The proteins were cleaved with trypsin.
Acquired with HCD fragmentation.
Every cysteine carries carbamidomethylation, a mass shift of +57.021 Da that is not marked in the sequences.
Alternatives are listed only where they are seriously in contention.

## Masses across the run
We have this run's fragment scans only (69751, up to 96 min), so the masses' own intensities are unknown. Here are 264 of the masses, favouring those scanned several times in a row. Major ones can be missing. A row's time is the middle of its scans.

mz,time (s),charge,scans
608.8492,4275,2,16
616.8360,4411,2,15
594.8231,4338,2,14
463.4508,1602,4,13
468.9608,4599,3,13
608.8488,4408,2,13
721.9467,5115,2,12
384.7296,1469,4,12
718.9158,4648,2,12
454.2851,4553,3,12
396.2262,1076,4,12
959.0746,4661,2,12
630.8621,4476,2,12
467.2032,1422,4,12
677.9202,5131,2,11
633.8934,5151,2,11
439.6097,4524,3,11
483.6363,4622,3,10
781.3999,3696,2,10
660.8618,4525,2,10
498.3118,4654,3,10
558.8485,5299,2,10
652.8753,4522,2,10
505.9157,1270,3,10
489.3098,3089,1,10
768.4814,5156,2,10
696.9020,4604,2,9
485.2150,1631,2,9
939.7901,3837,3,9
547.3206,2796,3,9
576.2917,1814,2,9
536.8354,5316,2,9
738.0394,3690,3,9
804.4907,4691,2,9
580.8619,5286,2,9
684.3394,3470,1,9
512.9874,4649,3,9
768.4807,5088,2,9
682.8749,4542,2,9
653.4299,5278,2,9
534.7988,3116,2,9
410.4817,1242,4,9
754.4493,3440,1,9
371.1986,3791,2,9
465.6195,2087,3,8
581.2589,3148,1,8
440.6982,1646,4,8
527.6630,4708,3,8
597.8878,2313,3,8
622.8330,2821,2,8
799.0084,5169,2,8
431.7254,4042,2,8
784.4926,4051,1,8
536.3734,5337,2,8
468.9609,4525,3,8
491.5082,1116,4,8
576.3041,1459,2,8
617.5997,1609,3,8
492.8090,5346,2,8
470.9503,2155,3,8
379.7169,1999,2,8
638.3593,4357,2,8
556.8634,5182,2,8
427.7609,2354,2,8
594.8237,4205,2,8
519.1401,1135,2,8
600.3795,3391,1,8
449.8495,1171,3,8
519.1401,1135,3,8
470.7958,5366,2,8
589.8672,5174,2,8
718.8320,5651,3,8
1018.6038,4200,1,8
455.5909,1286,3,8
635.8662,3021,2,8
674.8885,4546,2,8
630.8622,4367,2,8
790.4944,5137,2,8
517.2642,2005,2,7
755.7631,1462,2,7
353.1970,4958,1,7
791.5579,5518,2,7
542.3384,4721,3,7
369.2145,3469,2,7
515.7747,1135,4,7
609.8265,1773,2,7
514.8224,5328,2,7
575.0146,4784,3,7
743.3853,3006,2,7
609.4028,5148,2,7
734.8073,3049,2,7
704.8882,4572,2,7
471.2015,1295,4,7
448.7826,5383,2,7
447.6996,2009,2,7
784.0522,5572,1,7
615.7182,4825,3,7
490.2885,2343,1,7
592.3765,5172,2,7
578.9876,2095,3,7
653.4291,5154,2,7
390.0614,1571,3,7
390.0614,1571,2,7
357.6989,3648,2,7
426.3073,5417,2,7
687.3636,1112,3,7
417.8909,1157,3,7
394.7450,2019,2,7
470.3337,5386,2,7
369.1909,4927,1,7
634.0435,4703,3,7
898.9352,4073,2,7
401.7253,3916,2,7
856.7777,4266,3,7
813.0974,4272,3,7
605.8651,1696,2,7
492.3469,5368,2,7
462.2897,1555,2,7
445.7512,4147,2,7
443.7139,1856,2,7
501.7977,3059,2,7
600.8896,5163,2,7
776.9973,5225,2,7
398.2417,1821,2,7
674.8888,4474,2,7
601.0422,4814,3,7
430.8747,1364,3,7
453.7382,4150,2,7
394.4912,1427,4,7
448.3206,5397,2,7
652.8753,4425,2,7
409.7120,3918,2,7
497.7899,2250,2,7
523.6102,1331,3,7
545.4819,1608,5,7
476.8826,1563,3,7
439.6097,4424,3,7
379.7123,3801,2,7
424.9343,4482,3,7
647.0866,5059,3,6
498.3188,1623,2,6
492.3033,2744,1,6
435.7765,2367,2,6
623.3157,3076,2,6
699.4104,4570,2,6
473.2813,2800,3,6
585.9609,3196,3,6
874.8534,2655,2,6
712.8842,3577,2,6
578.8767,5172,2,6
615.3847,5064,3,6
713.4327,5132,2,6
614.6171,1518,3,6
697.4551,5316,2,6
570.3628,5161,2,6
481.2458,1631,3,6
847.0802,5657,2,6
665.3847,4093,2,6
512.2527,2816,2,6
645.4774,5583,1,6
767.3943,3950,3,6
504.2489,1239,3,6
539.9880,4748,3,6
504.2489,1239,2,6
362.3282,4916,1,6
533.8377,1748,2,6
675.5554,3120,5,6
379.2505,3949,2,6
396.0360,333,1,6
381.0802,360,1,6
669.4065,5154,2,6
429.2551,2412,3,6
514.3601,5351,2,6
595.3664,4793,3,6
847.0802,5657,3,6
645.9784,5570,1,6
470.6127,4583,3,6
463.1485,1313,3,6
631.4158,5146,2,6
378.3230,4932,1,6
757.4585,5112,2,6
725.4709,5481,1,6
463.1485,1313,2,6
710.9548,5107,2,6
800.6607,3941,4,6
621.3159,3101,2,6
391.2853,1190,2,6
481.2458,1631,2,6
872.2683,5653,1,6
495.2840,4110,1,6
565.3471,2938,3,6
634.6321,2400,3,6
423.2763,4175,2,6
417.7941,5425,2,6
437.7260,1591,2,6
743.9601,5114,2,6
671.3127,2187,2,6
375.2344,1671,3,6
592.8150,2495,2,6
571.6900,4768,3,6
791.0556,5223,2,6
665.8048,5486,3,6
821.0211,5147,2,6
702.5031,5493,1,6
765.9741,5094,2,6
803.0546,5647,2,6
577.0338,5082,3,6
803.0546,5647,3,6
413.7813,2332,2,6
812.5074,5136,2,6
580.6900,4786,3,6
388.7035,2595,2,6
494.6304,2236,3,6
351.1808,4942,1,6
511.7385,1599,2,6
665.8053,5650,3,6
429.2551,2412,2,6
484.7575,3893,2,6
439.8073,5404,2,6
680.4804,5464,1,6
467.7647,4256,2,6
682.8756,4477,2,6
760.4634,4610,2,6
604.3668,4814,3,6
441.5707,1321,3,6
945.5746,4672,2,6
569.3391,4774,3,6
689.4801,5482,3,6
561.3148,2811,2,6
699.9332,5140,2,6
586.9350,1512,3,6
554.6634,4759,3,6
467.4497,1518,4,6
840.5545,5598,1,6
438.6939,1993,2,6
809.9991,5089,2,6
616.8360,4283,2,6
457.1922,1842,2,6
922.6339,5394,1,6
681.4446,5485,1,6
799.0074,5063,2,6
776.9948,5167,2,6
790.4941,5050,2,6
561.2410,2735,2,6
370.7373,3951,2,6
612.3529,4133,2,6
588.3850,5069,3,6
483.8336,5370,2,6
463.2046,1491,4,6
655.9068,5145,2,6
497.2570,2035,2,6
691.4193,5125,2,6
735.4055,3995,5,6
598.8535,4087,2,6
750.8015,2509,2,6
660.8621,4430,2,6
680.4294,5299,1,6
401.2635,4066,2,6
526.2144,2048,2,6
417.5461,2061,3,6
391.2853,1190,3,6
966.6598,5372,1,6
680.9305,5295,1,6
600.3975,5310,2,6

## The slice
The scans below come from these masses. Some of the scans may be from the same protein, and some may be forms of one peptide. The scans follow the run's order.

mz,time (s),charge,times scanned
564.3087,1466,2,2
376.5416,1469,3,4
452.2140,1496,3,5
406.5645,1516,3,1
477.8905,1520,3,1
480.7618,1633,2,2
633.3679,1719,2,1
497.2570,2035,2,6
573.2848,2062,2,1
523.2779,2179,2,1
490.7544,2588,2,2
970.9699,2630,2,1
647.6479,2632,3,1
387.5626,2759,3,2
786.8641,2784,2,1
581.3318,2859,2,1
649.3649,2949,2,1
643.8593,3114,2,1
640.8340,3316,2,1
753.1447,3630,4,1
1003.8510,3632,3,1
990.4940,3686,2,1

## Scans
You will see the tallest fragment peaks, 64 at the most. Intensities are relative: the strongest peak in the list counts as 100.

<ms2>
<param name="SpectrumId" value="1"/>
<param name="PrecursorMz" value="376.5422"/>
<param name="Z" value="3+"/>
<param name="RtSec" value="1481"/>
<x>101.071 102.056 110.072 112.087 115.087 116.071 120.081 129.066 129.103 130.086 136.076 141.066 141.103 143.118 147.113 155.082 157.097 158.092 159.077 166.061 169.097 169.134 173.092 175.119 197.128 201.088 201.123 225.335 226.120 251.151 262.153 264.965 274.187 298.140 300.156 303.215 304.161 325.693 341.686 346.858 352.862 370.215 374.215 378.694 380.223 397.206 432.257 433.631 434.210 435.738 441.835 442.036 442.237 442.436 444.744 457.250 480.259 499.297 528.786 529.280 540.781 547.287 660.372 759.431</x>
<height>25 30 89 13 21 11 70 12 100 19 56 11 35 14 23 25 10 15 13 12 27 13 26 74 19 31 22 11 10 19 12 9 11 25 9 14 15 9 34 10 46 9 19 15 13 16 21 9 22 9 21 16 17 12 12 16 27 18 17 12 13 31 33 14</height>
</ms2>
Candidate: APAEVIDKER (prob. 99%)
Ion assignments:
y1 175.119
y9^3 352.862
a2 141.103
y5 660.372
y4 547.287
imm E 102.056
b2 169.097
y8^2 480.259
int. PAE 298.140
y3 432.257
y9^2 528.786
int. PAEV 397.206
y1-NH3 158.092
y2 304.161
y6 759.431
imm R-NH3 112.087
y6^2 380.223
y4-H2O 529.280
y7^2 444.744
y7-H2O^2 435.738
int. AEV 300.156

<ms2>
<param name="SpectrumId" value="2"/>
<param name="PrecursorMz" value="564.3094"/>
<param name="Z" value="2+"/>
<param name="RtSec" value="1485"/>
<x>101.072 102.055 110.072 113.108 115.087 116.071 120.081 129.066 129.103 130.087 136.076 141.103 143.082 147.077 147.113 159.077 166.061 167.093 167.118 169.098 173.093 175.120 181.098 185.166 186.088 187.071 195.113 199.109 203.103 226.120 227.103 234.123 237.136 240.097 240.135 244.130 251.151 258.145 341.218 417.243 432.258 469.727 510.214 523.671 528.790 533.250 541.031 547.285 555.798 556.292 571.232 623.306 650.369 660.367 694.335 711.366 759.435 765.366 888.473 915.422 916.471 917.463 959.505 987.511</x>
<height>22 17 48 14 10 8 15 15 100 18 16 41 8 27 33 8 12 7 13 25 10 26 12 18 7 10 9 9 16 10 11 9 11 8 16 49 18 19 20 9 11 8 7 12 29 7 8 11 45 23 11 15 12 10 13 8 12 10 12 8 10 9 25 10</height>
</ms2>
Same neutral mass as scan 1, in a different charge state and at about the same time. The peaks in common include scan 1's b2, y1, y3, y4, y5, y6 and y9^2.
Candidate: APAEVIDKER (prob. 99%)
Ion assignments:
precursor-NH3^2 555.798
a2 141.103
y9^2 528.790
y1 175.120
y8 959.505
b2 169.098
imm E 102.055
b3 240.135
y7 888.473
y6 759.435
y3 432.258
y4 547.285
y5 660.367

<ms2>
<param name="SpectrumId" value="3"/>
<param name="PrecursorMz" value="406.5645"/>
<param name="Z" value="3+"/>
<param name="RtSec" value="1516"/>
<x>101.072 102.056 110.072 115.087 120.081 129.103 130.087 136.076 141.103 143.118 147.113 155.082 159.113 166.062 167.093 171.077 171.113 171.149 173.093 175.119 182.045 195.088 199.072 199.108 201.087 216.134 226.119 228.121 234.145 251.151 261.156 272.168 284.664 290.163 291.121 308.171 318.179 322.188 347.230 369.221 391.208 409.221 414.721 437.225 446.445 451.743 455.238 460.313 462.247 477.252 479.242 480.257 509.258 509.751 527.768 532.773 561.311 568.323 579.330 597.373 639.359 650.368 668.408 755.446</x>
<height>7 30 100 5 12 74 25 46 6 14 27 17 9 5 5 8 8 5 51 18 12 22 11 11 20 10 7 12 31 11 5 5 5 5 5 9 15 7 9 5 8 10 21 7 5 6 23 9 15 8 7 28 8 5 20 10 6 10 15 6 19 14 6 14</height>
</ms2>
Candidate: HGLTAVAIHGNK (prob. 99%)
Ion assignments:
imm H 110.072
y1-H2O 129.103
int. TA 173.093
b5 480.257
y1 147.113
y1-NH3 130.087
y4 455.238
b2 195.088
y6 639.359
int. TA-H2O 155.082
y3 318.179
b5-H2O 462.247
b6 579.330
int. GL-CO 143.118
b7 650.368
y4^2 228.121
int. IH 251.151
b4 409.221
y5 568.323
b3 308.171
int. GL 171.113
b4-H2O 391.208
y4-H2O 437.225
int. AIH 322.188
b6-H2O 561.311
y5^2 284.664
b6^2 290.163
a2 167.093
y2 261.156

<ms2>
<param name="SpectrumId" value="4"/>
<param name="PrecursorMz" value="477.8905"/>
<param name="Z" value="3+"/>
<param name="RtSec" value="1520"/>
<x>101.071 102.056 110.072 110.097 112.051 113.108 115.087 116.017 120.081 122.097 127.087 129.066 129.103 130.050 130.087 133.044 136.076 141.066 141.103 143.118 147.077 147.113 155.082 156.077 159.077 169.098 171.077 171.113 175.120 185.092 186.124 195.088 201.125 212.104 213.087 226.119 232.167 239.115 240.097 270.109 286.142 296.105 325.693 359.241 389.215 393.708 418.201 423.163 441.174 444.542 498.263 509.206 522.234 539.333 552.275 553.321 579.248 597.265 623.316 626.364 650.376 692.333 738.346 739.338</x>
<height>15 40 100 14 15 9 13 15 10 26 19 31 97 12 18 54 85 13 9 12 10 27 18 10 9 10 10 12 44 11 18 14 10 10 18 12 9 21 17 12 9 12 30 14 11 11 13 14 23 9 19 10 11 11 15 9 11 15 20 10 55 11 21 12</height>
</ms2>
Candidate: HTDSVGPDAYNQK (prob. 99%)
Ion assignments:
imm H 110.072
y1-H2O 129.103
imm Y 136.076
y1 147.113
b4 441.174
b2 239.115
y6 738.346
y5 623.316
y1-NH3 130.087
imm Q 101.071
y4 552.275
b6 597.265
b4-H2O 423.163
y7^2 418.201
int. GPD 270.109
b11^2 579.248
y3 389.215

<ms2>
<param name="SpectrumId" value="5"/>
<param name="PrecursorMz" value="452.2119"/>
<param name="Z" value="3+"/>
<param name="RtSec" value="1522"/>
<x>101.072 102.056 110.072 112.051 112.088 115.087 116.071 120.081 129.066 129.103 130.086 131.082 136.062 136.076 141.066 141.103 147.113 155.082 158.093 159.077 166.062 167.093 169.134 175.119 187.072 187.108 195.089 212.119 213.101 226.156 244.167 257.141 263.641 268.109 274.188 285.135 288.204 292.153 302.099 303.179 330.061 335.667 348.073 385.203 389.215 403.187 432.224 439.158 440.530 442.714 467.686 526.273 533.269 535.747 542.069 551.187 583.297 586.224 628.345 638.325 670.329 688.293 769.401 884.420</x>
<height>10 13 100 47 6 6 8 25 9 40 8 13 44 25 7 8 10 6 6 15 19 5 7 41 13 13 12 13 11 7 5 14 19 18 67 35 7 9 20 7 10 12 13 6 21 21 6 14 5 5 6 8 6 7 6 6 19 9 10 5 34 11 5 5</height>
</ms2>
Candidate: FHGEDVSGHDVR (prob. 99%)
Ion assignments:
imm H 110.072
y2 274.188
y1 175.119
b2 285.135
y6 670.329
imm F 120.081
y11^3 403.187
y3 389.215
int. GED 302.099
y5 583.297
y4^2 263.641
int. GE-CO 159.077
a2 257.141
int. HGED 439.158
imm E 102.056
int. VS 187.108
int. GE 187.072
int. HG 195.089
y6^2 335.667
b5 586.224
y5^2 292.153
y4 526.273
y10^2 535.747
y7^2 385.203
y1-NH3 158.093
imm R-NH3 112.088
int. HG-CO 167.093
y8 884.420
y8^2 442.714
y7 769.401

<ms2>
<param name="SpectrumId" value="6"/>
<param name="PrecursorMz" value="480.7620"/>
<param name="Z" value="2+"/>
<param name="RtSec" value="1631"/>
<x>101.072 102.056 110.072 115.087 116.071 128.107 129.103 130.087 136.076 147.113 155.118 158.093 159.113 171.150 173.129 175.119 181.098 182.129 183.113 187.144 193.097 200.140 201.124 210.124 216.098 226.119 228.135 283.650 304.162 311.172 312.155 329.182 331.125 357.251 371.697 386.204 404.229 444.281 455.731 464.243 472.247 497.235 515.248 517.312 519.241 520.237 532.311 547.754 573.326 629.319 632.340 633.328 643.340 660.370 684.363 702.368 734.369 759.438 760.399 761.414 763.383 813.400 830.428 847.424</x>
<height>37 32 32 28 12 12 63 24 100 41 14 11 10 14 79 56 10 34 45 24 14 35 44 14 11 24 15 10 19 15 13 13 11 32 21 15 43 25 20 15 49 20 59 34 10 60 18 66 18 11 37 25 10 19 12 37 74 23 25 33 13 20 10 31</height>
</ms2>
Candidate: LSQDIGTAR (prob. 99%)
Ion assignments:
a2 173.129
y1 175.119
precursor-NH3^2 472.247
b2-H2O 183.113
b2 201.124
y4 404.229
imm Q 101.072
y6 632.340
y5 517.312
y8 847.424
y7 760.399
y7-H2O^2 371.697
b3-H2O 311.172
b3 329.182
b3-NH3 312.155
int. SQD 331.125
y1-NH3 158.093
Probable co-eluting peptide: KAEGEPQEESPLK (3+), giving y1 147.113, b2 200.140, y3 357.251, b4 386.204, y4 444.281, b5 515.248, y5 573.326, y6 702.368, y7 830.428

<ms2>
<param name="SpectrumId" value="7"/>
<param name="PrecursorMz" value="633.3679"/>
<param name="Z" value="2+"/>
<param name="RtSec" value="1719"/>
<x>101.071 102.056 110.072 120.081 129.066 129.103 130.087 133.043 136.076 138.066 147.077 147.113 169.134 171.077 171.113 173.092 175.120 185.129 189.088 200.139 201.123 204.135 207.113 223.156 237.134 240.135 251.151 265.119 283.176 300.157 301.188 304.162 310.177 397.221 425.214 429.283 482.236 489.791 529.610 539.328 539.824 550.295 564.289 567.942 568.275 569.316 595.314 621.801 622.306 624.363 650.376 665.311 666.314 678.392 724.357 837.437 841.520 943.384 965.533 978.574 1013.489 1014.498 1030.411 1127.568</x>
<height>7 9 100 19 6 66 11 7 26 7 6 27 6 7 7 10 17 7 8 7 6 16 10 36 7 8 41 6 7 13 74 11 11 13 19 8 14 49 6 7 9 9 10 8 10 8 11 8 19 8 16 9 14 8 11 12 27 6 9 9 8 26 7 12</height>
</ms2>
Candidate: STVHGIELKPGK (prob. 99%)
Ion assignments:
imm H 110.072
y3 301.188
y1-H2O 129.103
y9^2 489.791
y1 147.113
y8 841.520
b4 425.214
y2 204.135
b5 482.236
int. GIE 300.157
a4 397.221
y1-NH3 130.087
b7 724.357
b6 595.314
b9 965.533
y9 978.574
imm E 102.056
precursor-H2O^2 624.363
b2 189.088
y4 429.283
int. GI 171.113
int. VH 237.134
b2-H2O 171.077
y10^2 539.328
y3-H2O 283.176
int. TV 201.123

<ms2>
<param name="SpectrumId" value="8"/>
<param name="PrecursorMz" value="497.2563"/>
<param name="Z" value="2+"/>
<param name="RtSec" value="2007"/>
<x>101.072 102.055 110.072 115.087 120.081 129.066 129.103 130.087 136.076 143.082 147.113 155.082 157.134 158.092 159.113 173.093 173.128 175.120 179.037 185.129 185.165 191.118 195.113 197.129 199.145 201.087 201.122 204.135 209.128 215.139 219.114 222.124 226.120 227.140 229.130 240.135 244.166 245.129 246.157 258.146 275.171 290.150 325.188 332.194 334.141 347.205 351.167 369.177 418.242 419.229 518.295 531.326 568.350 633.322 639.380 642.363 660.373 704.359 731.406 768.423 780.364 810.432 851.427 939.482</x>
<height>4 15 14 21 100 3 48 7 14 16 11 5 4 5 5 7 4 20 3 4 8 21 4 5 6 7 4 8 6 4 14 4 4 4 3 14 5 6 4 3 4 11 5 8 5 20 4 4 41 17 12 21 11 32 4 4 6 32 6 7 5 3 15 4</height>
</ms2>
Candidate: AAFADVSGAGK (prob. 99%)
Ion assignments:
imm F 120.081
y1-H2O 129.103
y8 704.359
y7 633.322
a2 115.087
int. AF-CO 191.118
y5 419.229
b2 143.082
y9 851.427
int. AF 219.114
y6 518.295
b3 290.150
y1 147.113
y2 204.135
y4 332.194
y1-NH3 130.087
int. FAD 334.141
int. GA-CO 101.072
y3 275.171
y3-NH3 258.146
int. GA 129.066

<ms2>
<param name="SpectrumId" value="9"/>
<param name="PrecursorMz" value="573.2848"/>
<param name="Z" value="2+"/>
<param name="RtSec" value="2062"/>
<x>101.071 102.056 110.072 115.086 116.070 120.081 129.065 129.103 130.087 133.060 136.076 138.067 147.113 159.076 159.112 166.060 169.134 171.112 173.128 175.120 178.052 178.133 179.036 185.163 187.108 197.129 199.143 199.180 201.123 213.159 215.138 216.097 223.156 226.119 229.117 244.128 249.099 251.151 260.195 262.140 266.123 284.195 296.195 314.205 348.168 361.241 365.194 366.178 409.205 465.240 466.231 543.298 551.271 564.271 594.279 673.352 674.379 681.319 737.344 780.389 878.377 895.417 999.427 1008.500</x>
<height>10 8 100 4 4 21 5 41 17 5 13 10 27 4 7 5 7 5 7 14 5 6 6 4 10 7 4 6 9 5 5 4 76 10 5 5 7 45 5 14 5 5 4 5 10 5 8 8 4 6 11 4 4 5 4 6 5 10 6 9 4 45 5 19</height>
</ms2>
Candidate: HIDVSQGFDK (prob. 99%)
Ion assignments:
imm H 110.072
a2 223.156
y8 895.417
b2 251.151
y1-H2O 129.103
y1 147.113
imm F 120.081
y9 1008.500
y1-NH3 130.087
y2 262.140
y4 466.231
int. VS 187.108
imm Q 101.071
b3-H2O 348.168
y6 681.319
int. ID-CO 201.123
y7 780.389
b3 366.178
int. VS-CO 159.112
b4 465.240
y2-H2O 244.128
int. ID 229.117
precursor-H2O^2 564.271
y3 409.205
int. SQ 216.097
y8-NH3 878.377

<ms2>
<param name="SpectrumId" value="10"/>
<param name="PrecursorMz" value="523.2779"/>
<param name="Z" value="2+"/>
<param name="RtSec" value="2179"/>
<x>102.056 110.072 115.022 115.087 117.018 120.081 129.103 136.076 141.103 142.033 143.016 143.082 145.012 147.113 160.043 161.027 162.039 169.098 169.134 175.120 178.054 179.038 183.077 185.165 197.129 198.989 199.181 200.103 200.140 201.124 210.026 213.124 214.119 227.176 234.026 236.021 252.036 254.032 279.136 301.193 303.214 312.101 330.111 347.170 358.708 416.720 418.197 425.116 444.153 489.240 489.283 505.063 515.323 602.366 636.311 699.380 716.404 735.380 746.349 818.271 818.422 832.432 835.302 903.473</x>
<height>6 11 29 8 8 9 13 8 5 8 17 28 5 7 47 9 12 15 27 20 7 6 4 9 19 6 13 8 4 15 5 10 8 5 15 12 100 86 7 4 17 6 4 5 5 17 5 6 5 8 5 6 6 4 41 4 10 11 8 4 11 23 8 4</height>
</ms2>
Candidate: AAAPVFAAGDR (prob. 99%)
Ion assignments:
y6 636.311
b2 143.082
y8 832.432
y1 175.120
y8^2 416.720
y7 735.380
imm F 120.081
a2 115.087
y5 489.240
b3 214.119
int. AAG 200.103
y3 347.170
b8 699.380
y9 903.473

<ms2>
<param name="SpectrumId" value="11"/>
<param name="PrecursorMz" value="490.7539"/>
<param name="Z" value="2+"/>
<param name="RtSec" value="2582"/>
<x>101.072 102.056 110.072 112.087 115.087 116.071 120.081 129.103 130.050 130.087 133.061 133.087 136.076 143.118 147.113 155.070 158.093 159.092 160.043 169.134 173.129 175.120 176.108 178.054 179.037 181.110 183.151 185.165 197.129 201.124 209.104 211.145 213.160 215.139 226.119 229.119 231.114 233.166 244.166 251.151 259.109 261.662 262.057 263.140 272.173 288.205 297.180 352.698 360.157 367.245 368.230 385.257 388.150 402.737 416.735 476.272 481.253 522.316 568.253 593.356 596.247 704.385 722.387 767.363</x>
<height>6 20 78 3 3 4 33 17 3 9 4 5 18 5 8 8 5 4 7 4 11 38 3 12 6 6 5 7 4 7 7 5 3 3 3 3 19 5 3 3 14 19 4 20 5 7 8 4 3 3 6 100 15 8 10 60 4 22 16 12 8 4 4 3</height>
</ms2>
Candidate: (pyro)-QFEAHPLR (prob. 99%)
Ion assignments:
y3 385.257
imm H 110.072
y1 175.120
imm F 120.081
y4 522.316
imm E 102.056
a2 231.114
y4^2 261.662
a5 568.253
b3 388.150
b2 259.109
y5 593.356
b5 596.247
y5^2 297.180
y2 288.205
int. AH 209.104
int. AH-CO 181.110
imm Q 101.072
y3-NH3 368.230
int. PL 211.145
int. PL-CO 183.151
y1-NH3 158.093
y6-H2O^2 352.698
y6-H2O 704.385
y3-H2O 367.245
imm R-NH3 112.087
a3 360.157

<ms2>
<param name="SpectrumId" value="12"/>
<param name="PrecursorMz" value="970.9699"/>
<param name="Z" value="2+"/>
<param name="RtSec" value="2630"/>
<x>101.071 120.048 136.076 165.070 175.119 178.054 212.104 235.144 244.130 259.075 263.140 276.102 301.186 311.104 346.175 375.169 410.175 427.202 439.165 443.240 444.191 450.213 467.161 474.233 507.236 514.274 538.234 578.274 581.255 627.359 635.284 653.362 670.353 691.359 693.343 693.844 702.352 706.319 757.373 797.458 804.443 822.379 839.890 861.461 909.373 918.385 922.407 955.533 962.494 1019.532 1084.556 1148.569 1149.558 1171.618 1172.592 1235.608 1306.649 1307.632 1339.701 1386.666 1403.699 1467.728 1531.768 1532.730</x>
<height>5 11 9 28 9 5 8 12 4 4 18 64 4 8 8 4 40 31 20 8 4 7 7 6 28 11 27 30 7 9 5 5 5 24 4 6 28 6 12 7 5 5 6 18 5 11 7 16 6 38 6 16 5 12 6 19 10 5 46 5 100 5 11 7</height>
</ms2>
Candidate: VYM(ox)QPASEGTGIIAGGAM(ox)R (prob. 99%)
Ion assignments:
y15 1403.699
int. M(ox)Q 276.102
y15-CH4SO 1339.701
b3 410.175
y11 1019.532
y6 578.274
y15^2 702.352
y5 507.236
b4 538.234
y7 691.359
int. YM(ox)Q 439.165
y13 1235.608
b2 263.140
y9 861.461
y11-CH4SO 955.533
y12 1148.569
a2 235.144
y16-H2O^2 757.373
y6-CH4SO 514.274
y16 1531.768
y14 1306.649
y1 175.119
y7-CH4SO 627.359
imm Y 136.076
int. YM(ox) 311.104
y5-CH4SO 443.240
b3-CH4SO 346.175
b8 922.407
y4 450.213
y17^2 839.890
b6 706.319
y15-NH3^2 693.844
b4-CH4SO 474.233
y15-NH3 1386.666
y8 804.443
y15-CH4SO^2 670.353
b5 635.284
imm Q 101.071
y15-H2O^2 693.343
int. M(ox)QPA 444.191

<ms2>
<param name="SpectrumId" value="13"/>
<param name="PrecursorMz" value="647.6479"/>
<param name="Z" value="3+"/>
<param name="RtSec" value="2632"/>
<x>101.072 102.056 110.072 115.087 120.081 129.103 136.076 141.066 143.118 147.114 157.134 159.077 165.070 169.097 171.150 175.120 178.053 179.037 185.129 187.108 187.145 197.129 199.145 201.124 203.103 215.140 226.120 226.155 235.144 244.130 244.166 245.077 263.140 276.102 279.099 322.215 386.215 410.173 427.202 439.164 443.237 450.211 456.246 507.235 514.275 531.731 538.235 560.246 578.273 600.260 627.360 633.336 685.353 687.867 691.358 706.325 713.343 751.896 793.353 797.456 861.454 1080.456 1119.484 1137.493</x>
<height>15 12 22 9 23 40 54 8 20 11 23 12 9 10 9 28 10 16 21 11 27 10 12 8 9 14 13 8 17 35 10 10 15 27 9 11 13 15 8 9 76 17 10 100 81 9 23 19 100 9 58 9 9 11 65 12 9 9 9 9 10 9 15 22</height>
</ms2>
The same neutral mass as scan 12, in a different charge state and at about the same time. Recurring here: that scan's b4, b6, y1, y4, y5, y6, y7 and y9.
Candidate: VYM(ox)QPASEGTGIIAGGAM(ox)R (prob. 99%)
Ion assignments:
y6 578.273
y5 507.235
y6-CH4SO 514.275
y5-CH4SO 443.237
y7 691.358
y7-CH4SO 627.360
imm Y 136.076
y1 175.120
int. GAM(ox) 276.102
b4 538.235
b11 1137.493
a2 235.144
y4 450.211
b3 410.173
b11-H2O 1119.484
b2 263.140
imm Q 101.072
y4-CH4SO 386.215
imm E 102.056
b6 706.325
y9 861.454
int. YM(ox)Q 439.164
b7 793.353

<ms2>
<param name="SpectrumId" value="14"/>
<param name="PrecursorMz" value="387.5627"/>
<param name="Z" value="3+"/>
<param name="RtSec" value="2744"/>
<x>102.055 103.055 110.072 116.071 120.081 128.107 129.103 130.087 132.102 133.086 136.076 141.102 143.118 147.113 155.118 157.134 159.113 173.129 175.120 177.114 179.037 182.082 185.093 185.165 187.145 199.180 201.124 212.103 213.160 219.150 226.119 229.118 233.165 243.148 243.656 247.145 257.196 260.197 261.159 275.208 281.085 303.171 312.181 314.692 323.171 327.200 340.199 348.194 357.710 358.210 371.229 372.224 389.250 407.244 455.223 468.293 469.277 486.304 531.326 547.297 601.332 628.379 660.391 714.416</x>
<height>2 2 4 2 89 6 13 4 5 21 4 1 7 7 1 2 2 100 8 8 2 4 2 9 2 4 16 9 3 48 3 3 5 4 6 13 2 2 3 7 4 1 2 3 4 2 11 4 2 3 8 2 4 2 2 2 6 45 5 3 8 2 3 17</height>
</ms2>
Candidate: SLFVIDPNKK (prob. 99%)
Ion assignments:
a2 173.129
imm F 120.081
int. FV-CO 219.150
y4 486.304
y6 714.416
b2 201.124
int. FV 247.145
y1-H2O 129.103
int. PNK 340.199
int. VI-CO 185.165
int. PN 212.103
y5 601.332
y1 147.113
y2 275.208
y4^2 243.656
y4-NH3 469.277
int. LF-CO 233.165
b3 348.194
y1-NH3 130.087
y3 389.250
int. LF 261.159
int. ID 229.118
int. VI 213.160
y7^2 407.244
y4-H2O 468.293
y3-NH3 372.224
y2-H2O 257.196
y6^2 357.710
int. DPNK 455.223

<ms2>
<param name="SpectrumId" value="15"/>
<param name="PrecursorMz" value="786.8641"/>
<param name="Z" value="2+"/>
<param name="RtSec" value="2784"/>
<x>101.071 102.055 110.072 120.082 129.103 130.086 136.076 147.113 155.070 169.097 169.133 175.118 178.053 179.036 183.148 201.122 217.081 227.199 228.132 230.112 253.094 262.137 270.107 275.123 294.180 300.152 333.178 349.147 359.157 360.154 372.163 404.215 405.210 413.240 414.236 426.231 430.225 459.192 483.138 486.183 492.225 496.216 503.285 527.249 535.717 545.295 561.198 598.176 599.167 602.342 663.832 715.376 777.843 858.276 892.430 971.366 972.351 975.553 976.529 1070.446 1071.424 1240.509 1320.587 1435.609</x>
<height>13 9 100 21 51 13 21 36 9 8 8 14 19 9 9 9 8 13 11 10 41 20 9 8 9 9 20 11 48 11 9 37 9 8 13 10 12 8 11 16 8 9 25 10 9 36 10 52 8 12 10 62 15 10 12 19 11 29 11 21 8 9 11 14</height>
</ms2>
Candidate: HDDDDPYLVVAADK (prob. 99%)
Ion assignments:
imm H 110.072
b5 598.176
y1-H2O 129.103
b2 253.094
y4 404.215
y1 147.113
y9 975.553
y5 503.285
imm Y 136.076
b9 1070.446
y2 262.137
y3 333.178
b8 971.366
b8^2 486.183
precursor-H2O^2 777.843
y1-NH3 130.086
y6 602.342
b4 483.138
b7 858.276
b9^2 535.717

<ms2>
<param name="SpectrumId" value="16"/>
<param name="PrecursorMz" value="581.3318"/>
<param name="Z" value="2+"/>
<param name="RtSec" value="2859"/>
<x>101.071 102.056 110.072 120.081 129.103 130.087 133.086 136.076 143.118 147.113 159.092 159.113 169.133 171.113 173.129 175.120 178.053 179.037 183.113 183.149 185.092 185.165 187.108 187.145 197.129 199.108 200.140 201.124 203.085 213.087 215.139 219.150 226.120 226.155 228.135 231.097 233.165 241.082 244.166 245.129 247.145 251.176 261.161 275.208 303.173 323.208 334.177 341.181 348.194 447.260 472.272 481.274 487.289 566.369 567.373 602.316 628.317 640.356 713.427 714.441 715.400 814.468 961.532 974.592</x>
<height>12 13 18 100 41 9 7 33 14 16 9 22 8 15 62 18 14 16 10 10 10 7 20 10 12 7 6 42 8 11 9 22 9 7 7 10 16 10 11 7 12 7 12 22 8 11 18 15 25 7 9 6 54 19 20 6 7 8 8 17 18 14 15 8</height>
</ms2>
Relative to scan 14, the neutral mass is about 0.98 Da heavier. Shared peaks include scan 14's b2, b3, y1 and y2. Shifted by that mass: scan 14's y4 to 487.289, y5 to 602.316, y6 to 715.400.
Candidate: SLFVIDPN(deam)KK (prob. 98%)
Ion assignments:
imm F 120.081
a2 173.129
y4 487.289
b2 201.124
y1-H2O 129.103
b3 348.194
y2 275.208
int. FV-CO 219.150
y6 715.400
y1 147.113
int. LF-CO 233.165
y8 961.532
int. PN(deam)K 341.181
y7 814.468
int. FV 247.145
int. LF 261.161
int. DP 213.087
int. DP-CO 185.092
b2-H2O 183.113
y8-H2O^2 472.272
y1-NH3 130.087
b4 447.260
y5 602.316
y8^2 481.274

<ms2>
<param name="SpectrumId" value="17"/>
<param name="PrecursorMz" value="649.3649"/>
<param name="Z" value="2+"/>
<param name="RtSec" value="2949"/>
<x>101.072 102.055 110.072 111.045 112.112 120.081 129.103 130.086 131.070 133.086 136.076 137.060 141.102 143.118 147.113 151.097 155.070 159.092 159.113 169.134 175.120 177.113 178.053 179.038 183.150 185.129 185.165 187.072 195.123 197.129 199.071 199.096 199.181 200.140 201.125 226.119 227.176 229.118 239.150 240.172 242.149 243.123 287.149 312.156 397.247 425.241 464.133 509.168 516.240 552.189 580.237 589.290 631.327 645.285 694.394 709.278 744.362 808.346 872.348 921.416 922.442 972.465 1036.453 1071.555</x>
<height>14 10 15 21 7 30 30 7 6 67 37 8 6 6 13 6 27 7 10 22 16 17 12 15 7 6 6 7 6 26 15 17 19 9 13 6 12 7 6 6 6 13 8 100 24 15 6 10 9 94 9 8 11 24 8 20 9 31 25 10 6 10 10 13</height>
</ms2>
Candidate: IIVDLNASPEAR (prob. 55%)
Ion assignments:
a2 199.181
y1 175.120
y10 1071.555
b2 227.176
y9 972.465
imm E 102.055
y7 744.362

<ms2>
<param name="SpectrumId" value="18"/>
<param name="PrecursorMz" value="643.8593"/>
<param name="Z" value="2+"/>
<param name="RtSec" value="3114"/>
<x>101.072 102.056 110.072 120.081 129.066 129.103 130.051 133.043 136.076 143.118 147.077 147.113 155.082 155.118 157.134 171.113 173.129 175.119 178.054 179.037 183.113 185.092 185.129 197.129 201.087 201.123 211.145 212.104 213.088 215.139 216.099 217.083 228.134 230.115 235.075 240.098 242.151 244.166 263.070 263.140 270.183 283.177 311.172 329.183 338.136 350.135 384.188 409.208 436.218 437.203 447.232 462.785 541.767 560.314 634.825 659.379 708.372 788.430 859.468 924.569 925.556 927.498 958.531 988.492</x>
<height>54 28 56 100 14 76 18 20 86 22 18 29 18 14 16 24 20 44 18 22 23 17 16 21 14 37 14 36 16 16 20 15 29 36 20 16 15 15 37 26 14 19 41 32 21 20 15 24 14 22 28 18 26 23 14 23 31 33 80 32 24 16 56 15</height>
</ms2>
Candidate: GATVVAEVISQGR (prob. 99%)
Ion assignments:
y8 859.468
y9 958.531
a2 101.072
y1 175.119
b4-H2O 311.172
b3-H2O 212.104
b3 230.115
y7 788.430
b4 329.183
imm E 102.056
y4 447.232
y5 560.314
y6 659.379
int. VVA 270.183
b2 129.066

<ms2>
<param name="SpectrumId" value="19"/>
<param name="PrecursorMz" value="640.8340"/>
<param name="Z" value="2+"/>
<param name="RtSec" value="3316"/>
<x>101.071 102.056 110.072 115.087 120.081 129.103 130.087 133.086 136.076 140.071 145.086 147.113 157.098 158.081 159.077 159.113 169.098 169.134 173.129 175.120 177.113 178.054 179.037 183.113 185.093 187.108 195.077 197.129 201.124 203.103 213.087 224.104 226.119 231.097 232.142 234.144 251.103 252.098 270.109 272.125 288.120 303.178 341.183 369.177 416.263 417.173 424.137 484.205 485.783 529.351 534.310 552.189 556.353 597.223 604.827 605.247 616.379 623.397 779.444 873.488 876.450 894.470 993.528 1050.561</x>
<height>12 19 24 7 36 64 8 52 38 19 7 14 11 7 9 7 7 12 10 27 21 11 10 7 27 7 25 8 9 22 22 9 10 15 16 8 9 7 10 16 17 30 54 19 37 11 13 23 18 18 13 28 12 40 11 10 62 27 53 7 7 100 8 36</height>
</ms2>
Candidate: ETGVDYSILAGR (prob. 99%)
Ion assignments:
y8 894.470
int. GV-CO 129.103
y6 616.379
y7 779.444
imm Y 136.076
y4 416.263
y10 1050.561
y3 303.178
y1 175.120
b5-H2O 484.205
a2 203.103
b2-H2O 213.087
b4-H2O 369.177
a1 102.056
y5 529.351
b3 288.120
int. GVD 272.125
y2 232.142
b2 231.097
int. GV 157.098
b3-H2O 270.109
int. SI-CO 173.129
int. SI 201.124
int. YS 251.103
int. TG 159.077
int. SI-H2O 183.113

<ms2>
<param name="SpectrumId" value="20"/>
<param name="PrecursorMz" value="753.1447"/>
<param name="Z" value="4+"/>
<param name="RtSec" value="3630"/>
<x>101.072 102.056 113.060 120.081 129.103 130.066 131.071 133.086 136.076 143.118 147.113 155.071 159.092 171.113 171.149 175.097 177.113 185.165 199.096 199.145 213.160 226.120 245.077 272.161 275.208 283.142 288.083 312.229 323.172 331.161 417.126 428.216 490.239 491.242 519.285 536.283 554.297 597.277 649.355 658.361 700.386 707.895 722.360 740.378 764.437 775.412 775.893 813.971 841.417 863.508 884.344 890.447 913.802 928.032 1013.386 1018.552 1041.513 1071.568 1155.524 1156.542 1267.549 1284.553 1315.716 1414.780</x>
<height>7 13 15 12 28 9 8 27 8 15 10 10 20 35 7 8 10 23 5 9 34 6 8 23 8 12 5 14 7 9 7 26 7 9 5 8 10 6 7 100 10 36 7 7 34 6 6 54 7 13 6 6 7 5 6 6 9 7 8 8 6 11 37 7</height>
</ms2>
Candidate: VATPANWQDGDEVVIVPSLKDEEEIKK (prob. 99%)
Ion assignments:
y11^2 658.361
y14^2 813.971
y11 1315.716
y12^2 707.895
b2 171.113
int. VI 213.160
y13^2 764.437
y1-H2O 129.103
int. VI-CO 185.165
b3 272.161
imm W 159.092
a2 143.118
int. VVI 312.229
y15^2 863.508
imm E 102.056
int. PAN 283.142
b12 1284.553
y1 147.113
b6 554.297
int. VV 199.145
b6-H2O 536.283
y2 275.208
int. DE 245.077
y19^2 1071.568
imm Q 101.072
y12 1414.780
int. VV-CO 171.149
b7 740.378
y11-H2O^2 649.355
int. DGDE 417.126
b7-H2O 722.360
y8 1018.552
int. PANWQ 597.277
y7 890.447
y16^2 928.032
int. DGD 288.083

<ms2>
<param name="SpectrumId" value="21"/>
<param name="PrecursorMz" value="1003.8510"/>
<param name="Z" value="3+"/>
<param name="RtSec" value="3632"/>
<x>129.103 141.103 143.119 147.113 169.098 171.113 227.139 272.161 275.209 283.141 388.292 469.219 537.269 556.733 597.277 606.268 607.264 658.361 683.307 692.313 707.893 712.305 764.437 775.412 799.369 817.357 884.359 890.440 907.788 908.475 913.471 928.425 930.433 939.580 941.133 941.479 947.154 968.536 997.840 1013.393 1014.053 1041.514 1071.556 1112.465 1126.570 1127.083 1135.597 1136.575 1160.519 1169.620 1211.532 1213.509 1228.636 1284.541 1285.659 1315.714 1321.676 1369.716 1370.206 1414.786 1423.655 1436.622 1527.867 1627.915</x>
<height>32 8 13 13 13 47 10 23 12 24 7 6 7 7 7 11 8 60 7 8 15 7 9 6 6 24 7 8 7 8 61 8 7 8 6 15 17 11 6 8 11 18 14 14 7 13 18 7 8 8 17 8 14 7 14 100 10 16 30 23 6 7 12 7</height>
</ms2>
Same neutral mass as scan 20, in a different charge state and at about the same time. Shared peaks include scan 20's y2, y7, y11, y11^2, y12, y12^2, y13^2 and y19^2.
Candidate: VATPANWQDGDEVVIVPSLKDEEEIKK (prob. 90%)
Ion assignments:
y11 1315.714
y24^3 913.471
y11^2 658.361
b2 171.113
y1-H2O 129.103
int. PAN 283.141
b3 272.161
y12 1414.786
y20^2 1135.597
y25^3 947.154
y24^2 1369.716
y12^2 707.893
y19^2 1071.556
y21^2 1228.636
y22^2 1285.659
y1 147.113
a2 143.119
y20-NH3^2 1127.083
int. PA 169.098
y13 1527.867
y2 275.209
y18^2 1014.053
y13^2 764.437
int. PA-CO 141.103
y7 890.440
y3 388.292
b6-NH3 537.269
int. PANWQD 712.305
b12 1284.541
int. PANWQ 597.277
precursor-H2O^3 997.840
int. PANW 469.219
y6 775.412

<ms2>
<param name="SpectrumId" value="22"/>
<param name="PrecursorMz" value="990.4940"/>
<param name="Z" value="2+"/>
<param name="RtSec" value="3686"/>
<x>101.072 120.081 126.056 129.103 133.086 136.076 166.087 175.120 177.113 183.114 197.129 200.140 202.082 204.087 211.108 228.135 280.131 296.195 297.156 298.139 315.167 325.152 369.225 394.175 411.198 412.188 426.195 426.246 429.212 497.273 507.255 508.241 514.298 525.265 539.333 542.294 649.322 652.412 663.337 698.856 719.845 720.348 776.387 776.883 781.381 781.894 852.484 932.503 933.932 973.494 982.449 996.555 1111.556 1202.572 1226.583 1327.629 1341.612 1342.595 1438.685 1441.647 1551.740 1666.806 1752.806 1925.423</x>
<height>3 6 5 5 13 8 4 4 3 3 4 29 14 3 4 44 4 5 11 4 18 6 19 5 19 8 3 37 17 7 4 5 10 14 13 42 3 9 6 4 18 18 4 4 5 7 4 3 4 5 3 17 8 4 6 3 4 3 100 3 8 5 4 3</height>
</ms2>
Candidate: NLSNLPDDDGSAELLGPPR (prob. 99%)
Ion assignments:
y14 1438.685
b2 228.135
b5 542.294
y4 426.246
a2 200.140
b4-H2O 411.198
y3 369.225
y14^2+i 720.348
y14^2 719.845
b3 315.167
b4 429.212
y10 996.555
int. SN 202.082
b5-NH3 525.265
y5 539.333
b3-H2O 297.156
a5 514.298
y6 652.412
y11 1111.556
b4-NH3 412.188
y15 1551.740
y12 1226.583
y13 1341.612
y8 852.484
y15^2+i 776.883
b2-NH3 211.108
y15^2 776.387
y17 1752.806
y1 175.120
b3-NH3 298.139
b14 1441.647

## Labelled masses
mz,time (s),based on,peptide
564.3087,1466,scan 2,APAEVIDKER
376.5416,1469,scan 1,APAEVIDKER
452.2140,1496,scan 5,FHGEDVSGHDVR
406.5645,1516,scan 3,HGLTAVAIHGNK
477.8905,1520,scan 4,HTDSVGPDAYNQK
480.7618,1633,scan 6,LSQDIGTAR
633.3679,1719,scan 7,STVHGIELKPGK
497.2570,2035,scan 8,AAFADVSGAGK
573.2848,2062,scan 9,HIDVSQGFDK
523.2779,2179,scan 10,AAAPVFAAGDR
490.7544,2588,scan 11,(pyro)-QFEAHPLR
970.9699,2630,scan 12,VYM(ox)QPASEGTGIIAGGAM(ox)R
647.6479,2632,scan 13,VYM(ox)QPASEGTGIIAGGAM(ox)R
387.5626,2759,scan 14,SLFVIDPNKK
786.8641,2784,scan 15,HDDDDPYLVVAADK
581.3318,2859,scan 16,SLFVIDPN(deam)KK
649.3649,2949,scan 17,IIVDLNASPEAR (uncertain)
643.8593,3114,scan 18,GATVVAEVISQGR
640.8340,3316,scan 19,ETGVDYSILAGR
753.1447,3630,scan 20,VATPANWQDGDEVVIVPSLKDEEEIKK
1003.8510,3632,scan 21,VATPANWQDGDEVVIVPSLKDEEEIKK
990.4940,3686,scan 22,NLSNLPDDDGSAELLGPPR